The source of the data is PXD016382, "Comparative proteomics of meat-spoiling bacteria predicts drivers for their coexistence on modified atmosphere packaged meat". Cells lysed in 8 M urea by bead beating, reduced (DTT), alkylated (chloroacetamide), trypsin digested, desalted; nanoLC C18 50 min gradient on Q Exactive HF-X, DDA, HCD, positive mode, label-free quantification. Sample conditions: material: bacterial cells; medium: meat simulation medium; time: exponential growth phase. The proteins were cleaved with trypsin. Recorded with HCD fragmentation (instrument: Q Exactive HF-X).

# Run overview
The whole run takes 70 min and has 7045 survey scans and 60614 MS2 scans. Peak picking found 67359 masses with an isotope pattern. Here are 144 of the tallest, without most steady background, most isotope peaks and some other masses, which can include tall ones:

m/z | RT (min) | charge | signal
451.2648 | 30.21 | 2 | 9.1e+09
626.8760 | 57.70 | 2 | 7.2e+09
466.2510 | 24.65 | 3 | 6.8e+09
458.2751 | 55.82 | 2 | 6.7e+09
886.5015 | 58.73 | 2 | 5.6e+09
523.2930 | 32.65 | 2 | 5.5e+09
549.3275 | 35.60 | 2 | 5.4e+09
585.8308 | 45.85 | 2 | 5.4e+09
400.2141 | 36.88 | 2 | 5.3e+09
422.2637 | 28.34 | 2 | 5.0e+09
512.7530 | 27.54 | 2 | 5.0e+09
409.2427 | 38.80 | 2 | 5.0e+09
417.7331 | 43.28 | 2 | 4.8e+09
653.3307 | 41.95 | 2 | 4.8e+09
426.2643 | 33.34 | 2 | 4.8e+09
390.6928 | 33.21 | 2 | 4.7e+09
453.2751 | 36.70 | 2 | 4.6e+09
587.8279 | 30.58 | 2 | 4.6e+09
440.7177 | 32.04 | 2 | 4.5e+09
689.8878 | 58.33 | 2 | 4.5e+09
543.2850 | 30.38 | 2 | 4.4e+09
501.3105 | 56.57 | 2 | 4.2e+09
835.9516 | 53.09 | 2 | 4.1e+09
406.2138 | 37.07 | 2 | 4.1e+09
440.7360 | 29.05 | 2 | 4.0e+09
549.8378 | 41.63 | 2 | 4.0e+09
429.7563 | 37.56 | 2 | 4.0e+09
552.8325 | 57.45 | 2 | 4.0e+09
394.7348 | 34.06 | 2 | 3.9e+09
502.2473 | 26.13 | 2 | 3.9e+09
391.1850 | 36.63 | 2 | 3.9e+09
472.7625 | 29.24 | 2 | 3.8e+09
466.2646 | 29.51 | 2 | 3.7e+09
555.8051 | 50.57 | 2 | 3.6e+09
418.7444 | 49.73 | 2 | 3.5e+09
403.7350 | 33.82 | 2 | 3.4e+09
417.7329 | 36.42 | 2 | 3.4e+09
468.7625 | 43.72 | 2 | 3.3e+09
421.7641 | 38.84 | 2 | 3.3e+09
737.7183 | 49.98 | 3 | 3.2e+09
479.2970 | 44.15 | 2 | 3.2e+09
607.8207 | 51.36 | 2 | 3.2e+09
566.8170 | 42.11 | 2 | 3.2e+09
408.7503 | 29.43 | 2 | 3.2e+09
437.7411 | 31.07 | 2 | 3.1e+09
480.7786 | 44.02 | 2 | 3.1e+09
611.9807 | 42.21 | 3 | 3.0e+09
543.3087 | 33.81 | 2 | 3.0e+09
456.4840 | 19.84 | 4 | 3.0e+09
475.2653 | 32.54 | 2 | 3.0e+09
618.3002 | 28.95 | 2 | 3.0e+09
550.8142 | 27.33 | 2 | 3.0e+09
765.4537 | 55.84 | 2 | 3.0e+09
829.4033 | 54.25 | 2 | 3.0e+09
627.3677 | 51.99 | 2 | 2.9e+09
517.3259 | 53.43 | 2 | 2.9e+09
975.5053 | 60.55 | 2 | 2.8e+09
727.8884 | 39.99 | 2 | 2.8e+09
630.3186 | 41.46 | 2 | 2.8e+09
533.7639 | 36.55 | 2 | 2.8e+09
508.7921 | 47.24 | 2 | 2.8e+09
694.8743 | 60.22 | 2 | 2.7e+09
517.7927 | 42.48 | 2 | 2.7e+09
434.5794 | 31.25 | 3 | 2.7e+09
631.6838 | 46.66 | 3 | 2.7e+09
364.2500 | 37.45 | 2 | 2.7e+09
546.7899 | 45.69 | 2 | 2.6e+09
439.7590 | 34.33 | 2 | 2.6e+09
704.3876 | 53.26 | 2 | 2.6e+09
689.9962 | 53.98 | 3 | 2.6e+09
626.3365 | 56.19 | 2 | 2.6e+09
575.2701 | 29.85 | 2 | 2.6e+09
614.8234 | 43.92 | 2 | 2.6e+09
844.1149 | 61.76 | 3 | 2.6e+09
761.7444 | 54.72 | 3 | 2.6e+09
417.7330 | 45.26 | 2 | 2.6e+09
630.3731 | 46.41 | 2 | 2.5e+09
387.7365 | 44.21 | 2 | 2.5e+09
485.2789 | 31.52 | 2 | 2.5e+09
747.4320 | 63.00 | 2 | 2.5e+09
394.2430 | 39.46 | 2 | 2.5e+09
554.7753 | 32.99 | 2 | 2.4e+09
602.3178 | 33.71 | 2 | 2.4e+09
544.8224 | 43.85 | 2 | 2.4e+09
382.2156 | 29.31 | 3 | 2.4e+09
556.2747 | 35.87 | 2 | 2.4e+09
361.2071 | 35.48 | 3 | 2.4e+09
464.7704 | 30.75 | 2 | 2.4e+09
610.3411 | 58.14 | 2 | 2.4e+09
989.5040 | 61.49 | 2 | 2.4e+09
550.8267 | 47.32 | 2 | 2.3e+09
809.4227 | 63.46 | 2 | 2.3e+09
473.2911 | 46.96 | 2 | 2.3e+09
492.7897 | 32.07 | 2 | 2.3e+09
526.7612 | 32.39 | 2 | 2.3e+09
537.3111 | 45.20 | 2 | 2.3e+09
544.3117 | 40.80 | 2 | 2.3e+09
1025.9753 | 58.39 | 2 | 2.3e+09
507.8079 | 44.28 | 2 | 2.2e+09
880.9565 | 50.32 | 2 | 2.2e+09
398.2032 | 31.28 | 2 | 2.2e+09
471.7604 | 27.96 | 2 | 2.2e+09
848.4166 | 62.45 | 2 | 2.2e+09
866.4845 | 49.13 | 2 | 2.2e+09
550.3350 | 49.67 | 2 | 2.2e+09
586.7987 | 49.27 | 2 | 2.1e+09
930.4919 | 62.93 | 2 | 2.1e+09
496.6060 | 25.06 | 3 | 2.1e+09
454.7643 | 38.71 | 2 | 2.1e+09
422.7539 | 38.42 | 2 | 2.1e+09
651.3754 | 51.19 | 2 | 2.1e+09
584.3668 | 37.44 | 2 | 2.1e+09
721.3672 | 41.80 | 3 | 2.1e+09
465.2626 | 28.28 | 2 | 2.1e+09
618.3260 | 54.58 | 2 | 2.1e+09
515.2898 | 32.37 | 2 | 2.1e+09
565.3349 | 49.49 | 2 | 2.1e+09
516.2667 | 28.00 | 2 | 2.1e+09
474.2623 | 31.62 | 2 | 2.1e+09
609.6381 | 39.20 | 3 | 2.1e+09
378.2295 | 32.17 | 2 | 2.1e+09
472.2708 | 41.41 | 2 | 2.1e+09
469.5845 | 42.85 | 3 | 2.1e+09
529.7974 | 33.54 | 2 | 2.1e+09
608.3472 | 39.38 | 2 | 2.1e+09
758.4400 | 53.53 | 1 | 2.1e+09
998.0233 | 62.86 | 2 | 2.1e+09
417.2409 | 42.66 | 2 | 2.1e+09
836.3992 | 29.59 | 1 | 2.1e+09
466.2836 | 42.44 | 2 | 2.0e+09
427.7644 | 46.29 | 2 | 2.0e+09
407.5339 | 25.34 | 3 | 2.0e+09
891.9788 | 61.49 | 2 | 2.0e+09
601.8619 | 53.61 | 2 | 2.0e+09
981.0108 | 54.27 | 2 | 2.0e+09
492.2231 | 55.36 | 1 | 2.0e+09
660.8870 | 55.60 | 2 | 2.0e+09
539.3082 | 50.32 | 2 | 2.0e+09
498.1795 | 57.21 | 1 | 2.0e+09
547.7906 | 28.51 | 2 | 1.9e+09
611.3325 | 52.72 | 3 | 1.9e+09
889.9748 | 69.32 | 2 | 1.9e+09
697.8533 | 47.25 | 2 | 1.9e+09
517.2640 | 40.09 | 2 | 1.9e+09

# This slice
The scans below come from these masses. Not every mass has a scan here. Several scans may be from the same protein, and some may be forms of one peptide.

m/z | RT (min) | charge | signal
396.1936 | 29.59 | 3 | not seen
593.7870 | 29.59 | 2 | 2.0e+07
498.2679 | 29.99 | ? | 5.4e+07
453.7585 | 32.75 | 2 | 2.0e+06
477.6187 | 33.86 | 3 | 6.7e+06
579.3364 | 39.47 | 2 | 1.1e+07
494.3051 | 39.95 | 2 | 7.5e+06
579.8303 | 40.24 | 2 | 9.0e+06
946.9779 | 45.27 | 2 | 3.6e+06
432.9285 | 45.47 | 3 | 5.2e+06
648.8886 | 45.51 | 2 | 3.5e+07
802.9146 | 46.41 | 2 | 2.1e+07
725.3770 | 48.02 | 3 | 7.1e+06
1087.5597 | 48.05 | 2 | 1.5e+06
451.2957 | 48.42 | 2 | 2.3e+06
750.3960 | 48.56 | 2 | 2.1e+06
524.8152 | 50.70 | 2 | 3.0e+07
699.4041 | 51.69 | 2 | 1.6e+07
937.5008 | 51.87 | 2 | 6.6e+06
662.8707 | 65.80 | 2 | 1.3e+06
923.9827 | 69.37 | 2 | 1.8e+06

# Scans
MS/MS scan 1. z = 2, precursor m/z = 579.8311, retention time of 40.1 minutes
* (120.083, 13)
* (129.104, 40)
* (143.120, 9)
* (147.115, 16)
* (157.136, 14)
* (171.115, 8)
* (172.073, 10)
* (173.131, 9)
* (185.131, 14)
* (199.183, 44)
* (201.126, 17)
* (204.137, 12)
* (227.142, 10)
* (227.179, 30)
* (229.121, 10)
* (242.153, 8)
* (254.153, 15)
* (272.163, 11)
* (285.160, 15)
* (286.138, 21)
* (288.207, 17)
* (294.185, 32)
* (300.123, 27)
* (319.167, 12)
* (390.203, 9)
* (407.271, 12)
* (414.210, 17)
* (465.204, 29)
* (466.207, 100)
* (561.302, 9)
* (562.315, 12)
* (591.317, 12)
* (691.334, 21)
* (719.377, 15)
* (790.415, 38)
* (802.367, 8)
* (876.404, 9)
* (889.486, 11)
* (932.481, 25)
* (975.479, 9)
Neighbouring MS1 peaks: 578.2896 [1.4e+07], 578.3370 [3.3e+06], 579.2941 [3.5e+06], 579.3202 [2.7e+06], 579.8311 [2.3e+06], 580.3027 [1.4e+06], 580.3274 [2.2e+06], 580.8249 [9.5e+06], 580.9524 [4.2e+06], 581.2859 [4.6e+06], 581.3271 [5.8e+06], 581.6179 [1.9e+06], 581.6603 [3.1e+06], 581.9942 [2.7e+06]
Annotation: 147.115 [y1 +K] | 204.137 [y2 +G] | 319.167 [y3 +N(deam)] | 390.203 [y4 +A] | 691.334 [y7 +SVD] | 932.481 [y9 +LQ] | 227.179 [b2 +II] | 129.104 [y1-H2O] | 802.367 [y8-NH3] | 199.183 [a2]
Putative peptide: IILQSVDAN(deam)GK
How sure: highly likely
Also possible: none close
Protein: non-specific serine/threonine protein kinase (C122C_1909, A0ABM9UYV3)

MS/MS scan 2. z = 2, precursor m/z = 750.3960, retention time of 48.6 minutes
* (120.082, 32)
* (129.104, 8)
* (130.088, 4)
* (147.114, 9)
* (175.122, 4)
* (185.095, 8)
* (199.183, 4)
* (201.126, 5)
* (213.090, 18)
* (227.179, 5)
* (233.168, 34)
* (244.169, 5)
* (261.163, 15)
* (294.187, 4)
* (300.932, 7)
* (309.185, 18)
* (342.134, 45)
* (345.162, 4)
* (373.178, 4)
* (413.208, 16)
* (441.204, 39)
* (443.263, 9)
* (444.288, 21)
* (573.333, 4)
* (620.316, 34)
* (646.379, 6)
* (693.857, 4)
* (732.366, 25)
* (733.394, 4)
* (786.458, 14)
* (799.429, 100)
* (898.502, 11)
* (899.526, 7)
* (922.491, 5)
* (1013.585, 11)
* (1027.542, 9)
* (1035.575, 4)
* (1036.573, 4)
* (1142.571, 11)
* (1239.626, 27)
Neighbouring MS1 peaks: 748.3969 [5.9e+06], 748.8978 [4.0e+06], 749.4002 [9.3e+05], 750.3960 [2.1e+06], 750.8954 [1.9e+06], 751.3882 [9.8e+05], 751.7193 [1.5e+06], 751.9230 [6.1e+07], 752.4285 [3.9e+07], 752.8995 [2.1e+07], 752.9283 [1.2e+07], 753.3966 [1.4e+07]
Annotation: 147.114 [y1 +K] | 444.288 [y4 +PSI] | 573.333 [y5 +E] | 799.429 [y7 +PE] | 898.502 [y8 +V] | 1027.542 [y9 +E] | 1142.571 [y10 +D] | 1239.626 [y11 +P] | 620.316 [y11++] | 693.857 [y12++ +F] | 261.163 [b2 +IF] | 129.104 [y1-H2O] | 130.088 [y1-NH3] | 233.168 [a2] | 185.095 [int(PS)] | 201.126 [int(SI)] | 213.090 [int(PD)] | 342.134 [int(PDE)] | 441.204 [int(PDEV)] | 120.082 [Imm-F]
Putative peptide: IFPDEVPEEPSIK
How sure: almost certain
Also possible: none close
Protein: non-specific serine/threonine protein kinase (C122C_1909, A0ABM9UYV3)

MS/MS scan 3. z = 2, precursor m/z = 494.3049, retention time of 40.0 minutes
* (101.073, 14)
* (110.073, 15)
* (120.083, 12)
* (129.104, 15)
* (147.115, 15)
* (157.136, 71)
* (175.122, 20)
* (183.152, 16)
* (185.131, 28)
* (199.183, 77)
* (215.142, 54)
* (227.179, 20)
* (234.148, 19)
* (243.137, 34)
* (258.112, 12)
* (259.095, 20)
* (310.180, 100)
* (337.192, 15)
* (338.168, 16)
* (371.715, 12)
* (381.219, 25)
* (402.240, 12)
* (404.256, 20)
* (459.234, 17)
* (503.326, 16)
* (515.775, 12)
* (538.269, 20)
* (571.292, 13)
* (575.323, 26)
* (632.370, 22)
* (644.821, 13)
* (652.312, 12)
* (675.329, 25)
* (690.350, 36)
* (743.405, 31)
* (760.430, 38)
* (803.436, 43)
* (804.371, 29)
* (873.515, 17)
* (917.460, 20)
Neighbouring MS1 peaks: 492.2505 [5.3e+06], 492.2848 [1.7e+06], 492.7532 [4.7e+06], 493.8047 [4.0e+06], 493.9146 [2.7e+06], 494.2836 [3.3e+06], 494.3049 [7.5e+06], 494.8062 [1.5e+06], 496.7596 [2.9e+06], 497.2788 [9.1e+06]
Annotation: 147.115 [y1 +K] | 234.148 [y2 +S] | 404.256 [y4 +GL] | 503.326 [y5 +V] | 632.370 [y6 +E] | 760.430 [y7 +Q] | 873.515 [y8 +L] | 227.179 [b2 +IL] | 129.104 [y1-H2O] | 743.405 [y7-NH3] | 371.715 [y7-H2O++] | 199.183 [a2] | 101.073 [Imm-Q]
Putative peptide: ILQEVGLSK as its M+1 isotope
How sure: almost certain
Also possible: none close
Protein: ABC transporter permease protein (C122C_1709, A0ABP2B9W2)

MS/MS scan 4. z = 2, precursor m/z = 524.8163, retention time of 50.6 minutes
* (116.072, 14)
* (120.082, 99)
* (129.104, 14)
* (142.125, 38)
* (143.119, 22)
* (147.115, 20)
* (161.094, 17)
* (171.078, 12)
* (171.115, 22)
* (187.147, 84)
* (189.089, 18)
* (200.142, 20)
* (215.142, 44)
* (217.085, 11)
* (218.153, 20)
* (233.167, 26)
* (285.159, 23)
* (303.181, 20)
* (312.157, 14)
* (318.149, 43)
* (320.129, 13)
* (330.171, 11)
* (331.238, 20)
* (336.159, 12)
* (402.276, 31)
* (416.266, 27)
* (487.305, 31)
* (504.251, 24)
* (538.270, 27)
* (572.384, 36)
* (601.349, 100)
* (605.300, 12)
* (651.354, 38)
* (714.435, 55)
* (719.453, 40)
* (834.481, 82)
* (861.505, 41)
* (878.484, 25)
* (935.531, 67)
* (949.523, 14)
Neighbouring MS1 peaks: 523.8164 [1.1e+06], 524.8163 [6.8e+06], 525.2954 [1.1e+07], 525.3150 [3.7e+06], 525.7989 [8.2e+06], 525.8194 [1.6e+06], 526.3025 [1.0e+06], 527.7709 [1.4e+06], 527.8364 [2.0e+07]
Annotation: 147.115 [y1 +K] | 218.153 [y2 +A] | 331.238 [y3 +I] | 402.276 [y4 +A] | 572.384 [y6 +GI] | 719.453 [y7 +F] | 834.481 [y8 +D] | 935.531 [y9 +T] | 215.142 [b2 +IT] | 330.171 [b3 +D] | 129.104 [y1-H2O] | 200.142 [y2-H2O] | 312.157 [b3-H2O] | 187.147 [a2] | 143.119 [int(GI-CO)] | 171.115 [int(GI)] | 217.085 [int(TD)] | 320.129 [int(DFG)] | 120.082 [Imm-F]
Putative peptide: ITDFGIAIAK
How sure: highly likely
Also possible: none close
Protein: non-specific serine/threonine protein kinase (C122C_1909, A0ABM9UYV3)
Probably mixed in: STFLNAIAGR, 2+, precursor 525.30. Ions: 189.089 [b2] | 303.181 [y3] | 336.159 [b3] | 416.266 [y4] | 487.305 [y5] | 601.349 [y6] | 714.435 [y7] | 861.505 [y8]

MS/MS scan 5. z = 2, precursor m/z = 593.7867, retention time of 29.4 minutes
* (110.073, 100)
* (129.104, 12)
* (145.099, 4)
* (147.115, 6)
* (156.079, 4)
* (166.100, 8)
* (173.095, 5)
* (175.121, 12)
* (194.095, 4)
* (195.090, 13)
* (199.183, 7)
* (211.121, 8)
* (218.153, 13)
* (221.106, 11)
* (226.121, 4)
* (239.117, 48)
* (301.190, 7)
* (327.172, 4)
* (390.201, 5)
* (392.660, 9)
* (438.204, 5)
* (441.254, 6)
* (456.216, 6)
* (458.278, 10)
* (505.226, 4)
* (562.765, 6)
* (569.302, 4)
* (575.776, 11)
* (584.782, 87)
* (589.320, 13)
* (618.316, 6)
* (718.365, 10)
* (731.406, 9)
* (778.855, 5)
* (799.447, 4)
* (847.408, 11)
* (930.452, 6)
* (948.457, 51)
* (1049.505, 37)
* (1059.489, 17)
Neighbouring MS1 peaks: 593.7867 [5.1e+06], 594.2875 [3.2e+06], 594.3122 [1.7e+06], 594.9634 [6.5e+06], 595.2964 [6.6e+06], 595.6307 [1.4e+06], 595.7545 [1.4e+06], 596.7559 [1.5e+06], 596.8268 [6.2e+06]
Annotation: 175.121 [y1 +R] | 458.278 [y4 +PSV] | 589.320 [y5 +M] | 718.365 [y6 +E] | 847.408 [y7 +E] | 948.457 [y8 +T] | 1049.505 [y9 +T] | 239.117 [b2 +HT] | 441.254 [y4-NH3] | 930.452 [y8-H2O] | 221.106 [b2-H2O] | 211.121 [a2] | 584.782 [precursor-H2O++] | 110.073 [Imm-H]
Putative peptide: HTTEEMPSVR
How sure: almost certain
Also possible: none close
Protein: non-specific serine/threonine protein kinase (C122C_1909, A0ABM9UYV3)

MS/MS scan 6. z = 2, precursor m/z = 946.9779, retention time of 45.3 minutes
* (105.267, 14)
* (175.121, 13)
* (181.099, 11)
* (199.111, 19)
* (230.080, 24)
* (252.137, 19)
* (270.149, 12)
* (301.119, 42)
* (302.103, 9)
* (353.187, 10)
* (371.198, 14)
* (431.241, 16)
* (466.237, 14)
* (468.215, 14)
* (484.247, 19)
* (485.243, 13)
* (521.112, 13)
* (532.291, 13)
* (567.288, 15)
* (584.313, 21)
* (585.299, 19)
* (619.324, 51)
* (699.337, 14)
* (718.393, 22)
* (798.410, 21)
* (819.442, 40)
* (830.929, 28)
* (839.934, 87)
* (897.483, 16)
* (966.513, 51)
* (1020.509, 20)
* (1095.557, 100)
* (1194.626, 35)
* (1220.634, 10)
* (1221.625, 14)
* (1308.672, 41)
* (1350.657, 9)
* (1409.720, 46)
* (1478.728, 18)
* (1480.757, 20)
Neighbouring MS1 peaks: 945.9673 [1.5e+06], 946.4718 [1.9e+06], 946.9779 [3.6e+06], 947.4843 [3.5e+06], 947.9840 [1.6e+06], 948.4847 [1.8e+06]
Annotation: 175.121 [y1 +R] | 431.241 [y4 +GAQ] | 532.291 [y5 +T] | 619.324 [y6 +S] | 718.393 [y7 +V] | 819.442 [y8 +T] | 966.513 [y9 +F] | 1095.557 [y10 +E] | 1194.626 [y11 +V] | 1308.672 [y12 +N] | 1409.720 [y13 +T] | 1480.757 [y14 +A] | 839.934 [y16++ +PT] | 484.247 [b5] | 585.299 [b6 +T] | 699.337 [b7 +N] | 798.410 [b8 +V] | 830.929 [y16-H2O++] | 466.237 [b5-H2O] | 567.288 [b6-H2O] | 181.099 [int(PT-H2O)] | 199.111 [int(PT)] | 252.137 [int(PTA-H2O)] | 270.149 [int(PTA)] | 371.198 [int(PTAT)] | 485.243 [int(PTATN)] | 584.313 [int(PTATNV)]
Putative peptide: VDPTATNVEFTVSTGAQR
How sure: highly likely
Also possible: none close
Protein: non-specific serine/threonine protein kinase (C122C_1909, A0ABM9UYV3)

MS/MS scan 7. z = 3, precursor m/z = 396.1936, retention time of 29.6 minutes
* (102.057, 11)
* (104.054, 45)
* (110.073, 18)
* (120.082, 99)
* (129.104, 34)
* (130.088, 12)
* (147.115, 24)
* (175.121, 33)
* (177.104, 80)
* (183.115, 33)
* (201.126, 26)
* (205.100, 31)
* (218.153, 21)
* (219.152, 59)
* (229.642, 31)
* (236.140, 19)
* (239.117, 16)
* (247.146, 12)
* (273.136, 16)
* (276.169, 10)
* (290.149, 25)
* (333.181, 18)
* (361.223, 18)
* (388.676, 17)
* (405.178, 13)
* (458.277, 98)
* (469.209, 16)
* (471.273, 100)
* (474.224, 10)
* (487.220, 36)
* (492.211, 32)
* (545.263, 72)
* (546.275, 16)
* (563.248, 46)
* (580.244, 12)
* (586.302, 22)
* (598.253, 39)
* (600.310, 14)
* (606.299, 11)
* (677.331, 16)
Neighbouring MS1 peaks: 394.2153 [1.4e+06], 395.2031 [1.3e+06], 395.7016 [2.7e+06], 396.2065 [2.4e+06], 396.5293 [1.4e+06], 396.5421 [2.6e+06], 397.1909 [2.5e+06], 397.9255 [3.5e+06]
The same neutral mass as scan 5, in a different charge state and at about the same time. Shared peaks include scan 5's b2, y1 and y4.
Annotation: 175.121 [y1 +R] | 361.223 [y3 +SV] | 458.277 [y4 +P] | 229.642 [y4++] | 239.117 [b2 +HT] | 469.209 [b4 +TE] | 598.253 [b5 +E] | 580.244 [b5-H2O] | 102.057 [Imm-E] | 104.054 [Imm-M] | 110.073 [Imm-H]
Putative peptide: HTTEEMPSVR
How sure: almost certain
Also possible: none close
Protein: non-specific serine/threonine protein kinase (C122C_1909, A0ABM9UYV3)

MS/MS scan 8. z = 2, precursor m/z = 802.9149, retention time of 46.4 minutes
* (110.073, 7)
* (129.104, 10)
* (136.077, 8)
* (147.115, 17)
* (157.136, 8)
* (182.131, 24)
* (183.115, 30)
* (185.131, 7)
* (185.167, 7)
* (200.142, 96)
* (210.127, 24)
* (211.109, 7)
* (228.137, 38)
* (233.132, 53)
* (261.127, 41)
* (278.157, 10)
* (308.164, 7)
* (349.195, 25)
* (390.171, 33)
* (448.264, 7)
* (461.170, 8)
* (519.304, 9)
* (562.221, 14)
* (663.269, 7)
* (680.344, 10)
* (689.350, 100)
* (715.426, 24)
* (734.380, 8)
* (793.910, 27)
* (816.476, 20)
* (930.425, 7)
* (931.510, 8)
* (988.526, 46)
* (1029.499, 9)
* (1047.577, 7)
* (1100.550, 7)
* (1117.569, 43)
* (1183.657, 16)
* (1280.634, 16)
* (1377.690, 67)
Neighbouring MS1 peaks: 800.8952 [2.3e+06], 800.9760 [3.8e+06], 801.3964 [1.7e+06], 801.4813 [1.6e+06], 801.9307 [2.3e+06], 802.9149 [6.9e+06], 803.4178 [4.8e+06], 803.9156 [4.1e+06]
Annotation: 147.115 [y1 +K] | 278.157 [y2 +M] | 349.195 [y3 +A] | 448.264 [y4 +V] | 519.304 [y5 +A] | 715.426 [y7 +PV] | 816.476 [y8 +T] | 931.510 [y9 +D] | 988.526 [y10 +G] | 1117.569 [y11 +E] | 1280.634 [y12 +Y] | 1377.690 [y13 +P] | 689.350 [y13++] | 228.137 [b2 +QV] | 129.104 [y1-H2O] | 261.127 [y2-NH3] | 1100.550 [y11-NH3] | 680.344 [y13-H2O++] | 210.127 [b2-H2O] | 211.109 [b2-NH3] | 308.164 [b3-NH3] | 200.142 [a2] | 793.910 [precursor-H2O++] | 390.171 [int(PYE)] | 562.221 [int(PYEGD)] | 663.269 [int(PYEGDT)] | 136.077 [Imm-Y]
Putative peptide: QVPYEGDTPVAVAMK
How sure: almost certain
Also possible: none close
Protein: non-specific serine/threonine protein kinase (C122C_1909, A0ABM9UYV3)

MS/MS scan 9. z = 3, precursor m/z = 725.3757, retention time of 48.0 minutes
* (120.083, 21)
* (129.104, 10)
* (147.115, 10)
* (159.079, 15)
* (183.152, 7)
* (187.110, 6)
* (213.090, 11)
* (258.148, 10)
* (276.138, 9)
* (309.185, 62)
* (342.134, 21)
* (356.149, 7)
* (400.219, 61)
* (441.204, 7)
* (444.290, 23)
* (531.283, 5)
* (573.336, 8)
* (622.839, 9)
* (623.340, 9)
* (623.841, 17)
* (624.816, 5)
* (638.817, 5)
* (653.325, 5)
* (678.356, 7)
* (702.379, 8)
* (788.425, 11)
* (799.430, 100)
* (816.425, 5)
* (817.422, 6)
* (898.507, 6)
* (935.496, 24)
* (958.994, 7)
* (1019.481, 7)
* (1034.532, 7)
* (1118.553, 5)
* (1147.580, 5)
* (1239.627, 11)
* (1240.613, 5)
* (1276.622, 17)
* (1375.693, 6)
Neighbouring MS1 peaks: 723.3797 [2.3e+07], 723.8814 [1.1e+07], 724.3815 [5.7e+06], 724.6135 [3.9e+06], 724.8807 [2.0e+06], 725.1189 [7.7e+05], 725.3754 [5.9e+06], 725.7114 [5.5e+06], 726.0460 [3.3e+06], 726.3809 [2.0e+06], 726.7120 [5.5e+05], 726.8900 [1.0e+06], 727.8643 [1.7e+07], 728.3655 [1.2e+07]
Against scan 2, the neutral mass is about 674.33 Da heavier. Recurring here: that scan's y1, y4, y5, y7, y8 and y11. Moved by the same mass: scan 2's b2 to 935.496 (b9 here).
Annotation: 147.115 [y1 +K] | 444.290 [y4 +PSI] | 573.336 [y5 +E] | 702.379 [y6 +E] | 799.430 [y7 +P] | 400.219 [y7++] | 898.507 [y8 +V] | 1239.627 [y11 +PDE] | 958.994 [y17++] | 159.079 [b2 +TG] | 258.148 [b3 +V] | 788.425 [b8] | 935.496 [b9 +F] | 1147.580 [b11 +PD] | 1276.622 [b12 +E] | 638.817 [b12++] | 1375.693 [b13 +V] | 129.104 [y1-H2O] | 187.110 [int(VS)] | 213.090 [int(PD)] | 342.134 [int(PDE)] | 356.149 [int(PEE)] | 441.204 [int(PDEV)] | 653.325 [int(PEEPSI)] | 120.083 [Imm-F]
Putative peptide: TGVSSDKIFPDEVPEEPSIK
How sure: almost certain
Also possible: none close
Protein: non-specific serine/threonine protein kinase (C122C_1909, A0ABM9UYV3)

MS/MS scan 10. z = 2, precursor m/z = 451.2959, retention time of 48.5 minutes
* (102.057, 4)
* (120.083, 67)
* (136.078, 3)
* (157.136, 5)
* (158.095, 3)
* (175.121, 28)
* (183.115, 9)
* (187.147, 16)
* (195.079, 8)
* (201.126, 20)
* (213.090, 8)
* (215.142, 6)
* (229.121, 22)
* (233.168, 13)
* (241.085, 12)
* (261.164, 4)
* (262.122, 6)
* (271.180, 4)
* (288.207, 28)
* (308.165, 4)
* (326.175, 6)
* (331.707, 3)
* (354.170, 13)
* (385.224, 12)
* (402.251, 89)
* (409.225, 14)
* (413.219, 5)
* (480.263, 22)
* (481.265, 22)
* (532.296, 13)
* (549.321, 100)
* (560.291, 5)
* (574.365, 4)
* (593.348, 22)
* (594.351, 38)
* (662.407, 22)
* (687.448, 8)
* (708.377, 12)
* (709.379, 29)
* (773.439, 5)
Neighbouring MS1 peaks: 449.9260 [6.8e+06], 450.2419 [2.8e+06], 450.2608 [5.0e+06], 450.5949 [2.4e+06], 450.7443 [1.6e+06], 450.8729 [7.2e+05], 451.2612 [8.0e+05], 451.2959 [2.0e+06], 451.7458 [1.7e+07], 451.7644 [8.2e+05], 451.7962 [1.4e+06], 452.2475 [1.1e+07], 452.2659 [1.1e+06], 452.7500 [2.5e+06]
Annotation: 574.365 [y5] | 687.448 [y6 +I] | 215.142 [b2 +TL] | 187.147 [a2]
Putative peptide: TLIINLSK
How sure: about even
Also possible: none close
Protein: ABC transporter permease protein (C122C_1709, A0ABP2B9W2), if the peptide is right

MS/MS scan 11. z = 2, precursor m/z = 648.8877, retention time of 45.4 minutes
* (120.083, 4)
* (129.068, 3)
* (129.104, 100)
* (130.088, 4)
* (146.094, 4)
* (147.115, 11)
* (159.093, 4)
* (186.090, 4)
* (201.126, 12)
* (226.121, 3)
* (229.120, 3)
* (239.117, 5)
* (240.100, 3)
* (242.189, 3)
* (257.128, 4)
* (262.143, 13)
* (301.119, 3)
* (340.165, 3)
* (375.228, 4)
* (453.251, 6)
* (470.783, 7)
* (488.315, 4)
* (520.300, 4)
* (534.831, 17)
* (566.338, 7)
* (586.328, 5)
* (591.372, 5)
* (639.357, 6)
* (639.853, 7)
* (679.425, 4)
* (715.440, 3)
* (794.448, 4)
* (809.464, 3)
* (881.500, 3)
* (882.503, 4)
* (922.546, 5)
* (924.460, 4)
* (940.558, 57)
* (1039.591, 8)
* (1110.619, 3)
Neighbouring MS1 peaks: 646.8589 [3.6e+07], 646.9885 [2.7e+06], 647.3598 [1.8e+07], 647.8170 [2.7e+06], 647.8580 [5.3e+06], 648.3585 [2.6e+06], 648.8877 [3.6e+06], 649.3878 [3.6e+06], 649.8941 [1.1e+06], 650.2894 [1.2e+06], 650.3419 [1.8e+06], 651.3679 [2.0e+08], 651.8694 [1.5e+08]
Annotation: 147.115 [y1 +K] | 262.143 [y2 +D] | 375.228 [y3 +I] | 488.315 [y4 +L] | 715.440 [y6 +NI] | 940.558 [y8 +PQ] | 470.783 [y8++] | 534.831 [y9++ +K] | 591.372 [y10++ +L] | 229.120 [b2 +DL] | 809.464 [b7] | 922.546 [b8 +L] | 129.104 [y1-H2O] | 130.088 [y1-NH3] | 201.126 [a2] | 226.121 [int(PQ)] | 242.189 [int(LK)] | 340.165 [int(PQN)] | 453.251 [int(PQNI)] | 566.338 [int(PQNIL)] | 679.425 [int(PQNILI)]
Putative peptide: DLKPQNILIDK
How sure: almost certain
Also possible: none close
Protein: non-specific serine/threonine protein kinase (C122C_1909, A0ABM9UYV3)

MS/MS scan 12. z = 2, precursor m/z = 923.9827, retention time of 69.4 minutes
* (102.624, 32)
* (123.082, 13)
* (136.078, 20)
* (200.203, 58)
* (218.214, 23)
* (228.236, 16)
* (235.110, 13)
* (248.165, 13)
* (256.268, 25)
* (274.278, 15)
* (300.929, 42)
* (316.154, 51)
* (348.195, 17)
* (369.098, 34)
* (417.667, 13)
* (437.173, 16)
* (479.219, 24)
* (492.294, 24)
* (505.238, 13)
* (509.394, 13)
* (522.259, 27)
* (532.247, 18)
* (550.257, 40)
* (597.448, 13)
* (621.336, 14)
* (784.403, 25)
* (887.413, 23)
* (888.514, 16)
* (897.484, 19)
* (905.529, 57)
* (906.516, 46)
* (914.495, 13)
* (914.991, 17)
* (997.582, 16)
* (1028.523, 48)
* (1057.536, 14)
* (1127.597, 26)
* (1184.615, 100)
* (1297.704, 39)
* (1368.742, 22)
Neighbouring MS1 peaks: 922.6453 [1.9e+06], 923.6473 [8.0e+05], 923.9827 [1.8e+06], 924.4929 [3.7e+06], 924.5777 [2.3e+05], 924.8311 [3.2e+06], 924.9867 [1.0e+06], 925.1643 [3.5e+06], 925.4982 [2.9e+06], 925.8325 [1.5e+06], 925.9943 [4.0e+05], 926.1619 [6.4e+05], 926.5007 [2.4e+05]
Annotation: 248.165 [y2 +TK] | 492.294 [y4 +ML] | 621.336 [y5 +E] | 784.403 [y6 +Y] | 897.484 [y7 +L] | 1028.523 [y8 +M] | 1127.597 [y9 +V] | 1184.615 [y10 +G] | 1297.704 [y11 +L] | 1368.742 [y12 +A] | 316.154 [b3 +SDI] | 479.219 [b4 +Y] | 550.257 [b5 +A] | 532.247 [b5-H2O] | 522.259 [a5] | 235.110 [int(YA)] | 348.195 [int(IYA)] | 136.078 [Imm-Y]
Putative peptide: SDIYALGVMLYEMLTK
How sure: almost certain
Also possible: none close
Protein: non-specific serine/threonine protein kinase (C122C_1909, A0ABM9UYV3)

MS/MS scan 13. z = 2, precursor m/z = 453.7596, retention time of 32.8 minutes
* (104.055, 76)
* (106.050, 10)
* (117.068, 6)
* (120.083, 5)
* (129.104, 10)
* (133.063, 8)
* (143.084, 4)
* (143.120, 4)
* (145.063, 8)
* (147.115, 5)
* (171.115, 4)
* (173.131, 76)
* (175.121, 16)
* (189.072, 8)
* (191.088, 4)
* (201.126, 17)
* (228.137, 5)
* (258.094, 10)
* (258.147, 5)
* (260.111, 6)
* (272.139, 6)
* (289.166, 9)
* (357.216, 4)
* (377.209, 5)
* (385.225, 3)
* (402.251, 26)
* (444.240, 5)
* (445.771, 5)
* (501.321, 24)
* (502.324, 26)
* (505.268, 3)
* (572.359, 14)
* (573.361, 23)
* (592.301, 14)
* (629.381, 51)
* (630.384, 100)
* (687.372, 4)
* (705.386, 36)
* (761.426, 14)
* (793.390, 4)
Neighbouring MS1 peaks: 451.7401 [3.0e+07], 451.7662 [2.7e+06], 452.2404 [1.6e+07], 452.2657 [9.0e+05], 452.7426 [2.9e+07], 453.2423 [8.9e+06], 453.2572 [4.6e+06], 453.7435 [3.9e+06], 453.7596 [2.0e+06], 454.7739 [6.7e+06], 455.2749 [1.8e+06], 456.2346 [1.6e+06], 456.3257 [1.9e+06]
Annotation: 147.115 [y1 +K] | 377.209 [y3 +TE] | 505.268 [y4 +Q] | 592.301 [y5 +S] | 705.386 [y6 +L] | 201.126 [b2 +SI] | 129.104 [y1-H2O] | 258.147 [y2-H2O] | 687.372 [y6-H2O] | 173.131 [a2]
Putative peptide: SILSQTEK as its M+1 isotope
How sure: almost certain
Also possible: none close
Protein: ABC transporter permease protein (C122C_1709, A0ABP2B9W2)

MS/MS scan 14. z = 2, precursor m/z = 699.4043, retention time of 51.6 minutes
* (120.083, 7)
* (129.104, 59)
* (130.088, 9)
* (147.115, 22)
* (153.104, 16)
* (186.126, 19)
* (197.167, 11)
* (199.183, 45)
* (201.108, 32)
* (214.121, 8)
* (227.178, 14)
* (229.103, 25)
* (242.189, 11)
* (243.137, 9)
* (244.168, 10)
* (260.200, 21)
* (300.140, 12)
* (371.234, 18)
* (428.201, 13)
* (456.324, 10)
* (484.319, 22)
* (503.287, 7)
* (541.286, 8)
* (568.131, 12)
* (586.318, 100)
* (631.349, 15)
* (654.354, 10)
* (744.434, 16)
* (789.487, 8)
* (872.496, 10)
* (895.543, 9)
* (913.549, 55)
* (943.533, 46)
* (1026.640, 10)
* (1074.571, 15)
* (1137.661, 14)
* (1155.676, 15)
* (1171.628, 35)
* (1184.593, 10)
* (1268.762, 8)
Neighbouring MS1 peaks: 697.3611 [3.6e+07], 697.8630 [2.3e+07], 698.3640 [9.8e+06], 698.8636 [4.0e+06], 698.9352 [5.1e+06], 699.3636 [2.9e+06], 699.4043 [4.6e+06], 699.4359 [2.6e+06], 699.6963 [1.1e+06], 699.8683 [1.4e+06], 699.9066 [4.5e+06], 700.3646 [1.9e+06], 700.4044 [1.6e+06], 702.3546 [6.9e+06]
Annotation: 147.115 [y1 +K] | 260.200 [y2 +L] | 503.287 [y4 +DQ] | 631.349 [y5 +Q] | 744.434 [y6 +I] | 872.496 [y7 +Q] | 943.533 [y8 +A] | 1074.571 [y9 +M] | 1171.628 [y10 +P] | 586.318 [y10++] | 227.178 [b2 +II] | 129.104 [y1-H2O] | 130.088 [y1-NH3] | 371.234 [y3-NH3] | 199.183 [a2] | 201.108 [int(PM-CO)] | 229.103 [int(PM)] | 300.140 [int(PMA)] | 428.201 [int(PMAQ)] | 541.286 [int(PMAQI)]
Putative peptide: IIPMAQIQDQLK
How sure: almost certain
Also possible: none close
Protein: non-specific serine/threonine protein kinase (C122C_1909, A0ABM9UYV3)
Probably mixed in: KLELPSGVAIEIK, 2+, precursor 698.94. Ions: 242.189 [b2] | 484.319 [b4] | 913.549 [y9] | 1137.661 [b11] | 1155.676 [y11] | 1268.762 [y12]

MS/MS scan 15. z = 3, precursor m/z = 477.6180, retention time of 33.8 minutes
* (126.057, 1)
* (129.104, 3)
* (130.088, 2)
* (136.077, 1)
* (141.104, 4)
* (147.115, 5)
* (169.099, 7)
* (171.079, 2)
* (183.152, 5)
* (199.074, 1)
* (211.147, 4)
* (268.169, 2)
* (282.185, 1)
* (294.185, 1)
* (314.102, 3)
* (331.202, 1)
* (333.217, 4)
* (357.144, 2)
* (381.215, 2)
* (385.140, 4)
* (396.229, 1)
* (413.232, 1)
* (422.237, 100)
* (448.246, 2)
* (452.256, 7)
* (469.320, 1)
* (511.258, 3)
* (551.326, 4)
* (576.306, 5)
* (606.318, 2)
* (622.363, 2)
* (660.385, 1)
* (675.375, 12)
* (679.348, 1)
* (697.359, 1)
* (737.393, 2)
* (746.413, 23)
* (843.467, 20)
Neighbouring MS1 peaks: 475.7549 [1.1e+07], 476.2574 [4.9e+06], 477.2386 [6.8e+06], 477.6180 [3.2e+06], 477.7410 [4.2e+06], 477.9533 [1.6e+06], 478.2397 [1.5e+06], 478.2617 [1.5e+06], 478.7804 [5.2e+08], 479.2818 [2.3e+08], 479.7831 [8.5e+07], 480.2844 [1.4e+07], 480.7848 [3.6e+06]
Annotation: 147.115 [y1 +K] | 331.202 [y3 +PS] | 606.318 [y6 +SST] | 469.320 [b5] | 130.088 [y1-NH3]
Putative peptide: KAGLVVGTVSSTPSK
How sure: highly likely
Also possible: none close
Protein: non-specific serine/threonine protein kinase (C122C_1909, A0ABM9UYV3)

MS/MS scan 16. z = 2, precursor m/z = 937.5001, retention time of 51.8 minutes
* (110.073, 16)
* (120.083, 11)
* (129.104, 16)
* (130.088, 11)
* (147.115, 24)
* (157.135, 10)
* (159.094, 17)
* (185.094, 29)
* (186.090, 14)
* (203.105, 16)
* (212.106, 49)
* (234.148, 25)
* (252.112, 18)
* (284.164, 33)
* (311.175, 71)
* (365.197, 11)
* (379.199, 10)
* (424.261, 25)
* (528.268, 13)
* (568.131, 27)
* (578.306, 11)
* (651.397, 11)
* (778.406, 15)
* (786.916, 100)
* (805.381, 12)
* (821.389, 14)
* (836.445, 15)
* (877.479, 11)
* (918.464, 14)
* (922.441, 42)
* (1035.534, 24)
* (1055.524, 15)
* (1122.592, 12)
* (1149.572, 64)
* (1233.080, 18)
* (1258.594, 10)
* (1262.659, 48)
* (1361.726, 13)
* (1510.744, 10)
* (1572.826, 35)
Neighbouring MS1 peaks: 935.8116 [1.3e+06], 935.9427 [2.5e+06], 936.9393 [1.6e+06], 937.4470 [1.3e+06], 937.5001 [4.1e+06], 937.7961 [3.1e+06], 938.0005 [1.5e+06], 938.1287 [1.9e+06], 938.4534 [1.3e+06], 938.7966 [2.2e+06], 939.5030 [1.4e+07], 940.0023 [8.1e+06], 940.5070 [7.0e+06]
Annotation: 147.115 [y1 +K] | 578.306 [y5] | 821.389 [y7 +QD] | 922.441 [y8 +T] | 1035.534 [y9 +L] | 1149.572 [y10 +N] | 1262.659 [y11 +I] | 1361.726 [y12 +V] | 1572.826 [y14 +PN] | 786.916 [y14++] | 836.445 [y15++ +V] | 203.105 [b2 +TT] | 129.104 [y1-H2O] | 130.088 [y1-NH3] | 778.406 [y14-NH3++] | 185.094 [b2-H2O] | 284.164 [b3-H2O] | 212.106 [int(PN)] | 311.175 [int(VPN)] | 424.261 [int(PNVI)]
Putative peptide: TTVPNVINLTQDQATMK
How sure: almost certain
Also possible: none close
Protein: non-specific serine/threonine protein kinase (C122C_1909, A0ABM9UYV3)
Probably mixed in: LADFAEARPDGDAWLQHLNDNDISK, 3+, precursor 937.79. Ions: 234.148 [y2] | 805.381 [y7] | 918.464 [y8] | 1055.524 [y9] | 1258.594 [b12]

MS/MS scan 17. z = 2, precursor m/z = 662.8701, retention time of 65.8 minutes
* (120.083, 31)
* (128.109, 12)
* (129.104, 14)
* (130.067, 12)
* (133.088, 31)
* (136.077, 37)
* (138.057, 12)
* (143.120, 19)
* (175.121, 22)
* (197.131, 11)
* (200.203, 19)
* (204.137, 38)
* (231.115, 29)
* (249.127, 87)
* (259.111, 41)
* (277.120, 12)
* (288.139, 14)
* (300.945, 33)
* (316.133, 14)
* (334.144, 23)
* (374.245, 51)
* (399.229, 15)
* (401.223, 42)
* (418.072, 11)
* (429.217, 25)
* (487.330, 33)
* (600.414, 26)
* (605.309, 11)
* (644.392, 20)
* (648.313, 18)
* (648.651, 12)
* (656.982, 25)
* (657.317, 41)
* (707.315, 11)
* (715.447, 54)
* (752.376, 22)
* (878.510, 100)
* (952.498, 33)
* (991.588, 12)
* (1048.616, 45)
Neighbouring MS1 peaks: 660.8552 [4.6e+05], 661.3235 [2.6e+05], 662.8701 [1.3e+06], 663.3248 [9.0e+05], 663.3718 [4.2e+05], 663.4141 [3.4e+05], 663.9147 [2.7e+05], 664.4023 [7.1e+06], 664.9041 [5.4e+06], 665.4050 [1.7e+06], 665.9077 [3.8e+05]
Annotation: 204.137 [y2 +GK] | 374.245 [y4 +GL] | 487.330 [y5 +L] | 600.414 [y6 +I] | 715.447 [y7 +D] | 878.510 [y8 +Y] | 991.588 [y9 +L] | 1048.616 [y10 +G] | 277.120 [b2 +EF] | 334.144 [b3 +G] | 129.104 [y1-H2O] | 259.111 [b2-H2O] | 316.133 [b3-H2O] | 429.217 [b4-H2O] | 707.315 [b6-H2O] | 249.127 [a2] | 399.229 [int(DILG)] | 120.083 [Imm-F] | 136.077 [Imm-Y]
Putative peptide: EFGLYDILGLGK
How sure: almost certain
Also possible: none close
Protein: ABC transporter permease protein (C122C_1709, A0ABP2B9W2)

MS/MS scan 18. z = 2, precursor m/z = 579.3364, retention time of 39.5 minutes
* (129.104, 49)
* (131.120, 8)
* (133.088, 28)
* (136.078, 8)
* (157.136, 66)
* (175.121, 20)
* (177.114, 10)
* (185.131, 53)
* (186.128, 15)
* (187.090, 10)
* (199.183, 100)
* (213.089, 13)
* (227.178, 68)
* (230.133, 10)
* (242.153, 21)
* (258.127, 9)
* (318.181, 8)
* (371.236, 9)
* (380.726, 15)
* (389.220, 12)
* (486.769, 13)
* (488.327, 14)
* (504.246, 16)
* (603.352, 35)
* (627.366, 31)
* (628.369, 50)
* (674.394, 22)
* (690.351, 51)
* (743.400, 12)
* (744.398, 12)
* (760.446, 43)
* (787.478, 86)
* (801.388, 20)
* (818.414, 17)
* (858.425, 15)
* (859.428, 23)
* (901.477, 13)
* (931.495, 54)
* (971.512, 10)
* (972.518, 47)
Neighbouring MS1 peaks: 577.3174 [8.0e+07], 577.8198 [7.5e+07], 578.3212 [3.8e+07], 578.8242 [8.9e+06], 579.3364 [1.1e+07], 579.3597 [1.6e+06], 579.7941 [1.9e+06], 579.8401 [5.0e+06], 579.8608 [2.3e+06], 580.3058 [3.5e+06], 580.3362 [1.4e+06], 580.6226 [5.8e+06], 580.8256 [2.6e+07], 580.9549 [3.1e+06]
Compared with scan 1, the neutral mass is about 0.99 Da lighter. The peaks in common include that scan's b2. Shifted by that mass: that scan's y3 to 318.181, y4 to 389.220, y7 to 690.351, y9 to 931.495.
Annotation: 318.181 [y3 +NGK] | 389.220 [y4 +A] | 504.246 [y5 +D] | 690.351 [y7 +SV] | 818.414 [y8 +Q] | 931.495 [y9 +L] | 227.178 [b2 +II] | 129.104 [y1-H2O] | 801.388 [y8-NH3] | 199.183 [a2]
Putative peptide: IILQSVDANGK
How sure: almost certain
Also possible: none close
Protein: non-specific serine/threonine protein kinase (C122C_1909, A0ABM9UYV3)

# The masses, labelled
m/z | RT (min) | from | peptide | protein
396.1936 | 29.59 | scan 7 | HTTEEMPSVR | non-specific serine/threonine protein kinase (A0ABM9UYV3)
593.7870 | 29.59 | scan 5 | HTTEEMPSVR | non-specific serine/threonine protein kinase (A0ABM9UYV3)
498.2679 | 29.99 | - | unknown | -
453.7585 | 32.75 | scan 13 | SILSQTEK as its M+1 isotope | ABC transporter permease protein (A0ABP2B9W2)
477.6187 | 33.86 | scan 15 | KAGLVVGTVSSTPSK | non-specific serine/threonine protein kinase (A0ABM9UYV3)
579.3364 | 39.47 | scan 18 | IILQSVDANGK | non-specific serine/threonine protein kinase (A0ABM9UYV3)
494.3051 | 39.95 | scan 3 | ILQEVGLSK as its M+1 isotope | ABC transporter permease protein (A0ABP2B9W2)
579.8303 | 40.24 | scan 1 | IILQSVDAN(deam)GK | non-specific serine/threonine protein kinase (A0ABM9UYV3)
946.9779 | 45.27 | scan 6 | VDPTATNVEFTVSTGAQR | non-specific serine/threonine protein kinase (A0ABM9UYV3)
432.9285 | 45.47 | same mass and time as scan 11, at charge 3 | DLKPQNILIDK | non-specific serine/threonine protein kinase (A0ABM9UYV3)
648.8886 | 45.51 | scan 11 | DLKPQNILIDK | non-specific serine/threonine protein kinase (A0ABM9UYV3)
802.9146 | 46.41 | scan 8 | QVPYEGDTPVAVAMK | non-specific serine/threonine protein kinase (A0ABM9UYV3)
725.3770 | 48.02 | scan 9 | TGVSSDKIFPDEVPEEPSIK | non-specific serine/threonine protein kinase (A0ABM9UYV3)
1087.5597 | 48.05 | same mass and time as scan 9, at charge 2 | TGVSSDKIFPDEVPEEPSIK | non-specific serine/threonine protein kinase (A0ABM9UYV3)
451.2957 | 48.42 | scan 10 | TLIINLSK (uncertain) | ABC transporter permease protein (A0ABP2B9W2), if the peptide is right
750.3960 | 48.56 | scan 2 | IFPDEVPEEPSIK | non-specific serine/threonine protein kinase (A0ABM9UYV3)
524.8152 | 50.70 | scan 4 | ITDFGIAIAK | non-specific serine/threonine protein kinase (A0ABM9UYV3)
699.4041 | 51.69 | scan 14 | IIPMAQIQDQLK | non-specific serine/threonine protein kinase (A0ABM9UYV3)
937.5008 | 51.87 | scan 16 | TTVPNVINLTQDQATMK | non-specific serine/threonine protein kinase (A0ABM9UYV3)
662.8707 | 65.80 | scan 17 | EFGLYDILGLGK | ABC transporter permease protein (A0ABP2B9W2)
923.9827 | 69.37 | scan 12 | SDIYALGVMLYEMLTK | non-specific serine/threonine protein kinase (A0ABM9UYV3)

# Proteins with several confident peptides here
- Scans 1, 2, 4, 5, 6, 7, 8, 9, 11, 12, 14, 15, 16 and 18: 12 peptides of non-specific serine/threonine protein kinase (C122C_1909, A0ABM9UYV3). These scans cover residues 134-144, 150-159, 191-231, 293-324, 393-409, 412-426 and 500-528 of its 636 residues.
- Scans 3, 13 and 17: 3 peptides of ABC transporter permease protein (C122C_1709, A0ABP2B9W2). These scans cover residues 85-96, 339-346 and 572-580 of its 662 residues. Scan 10 may belong here too.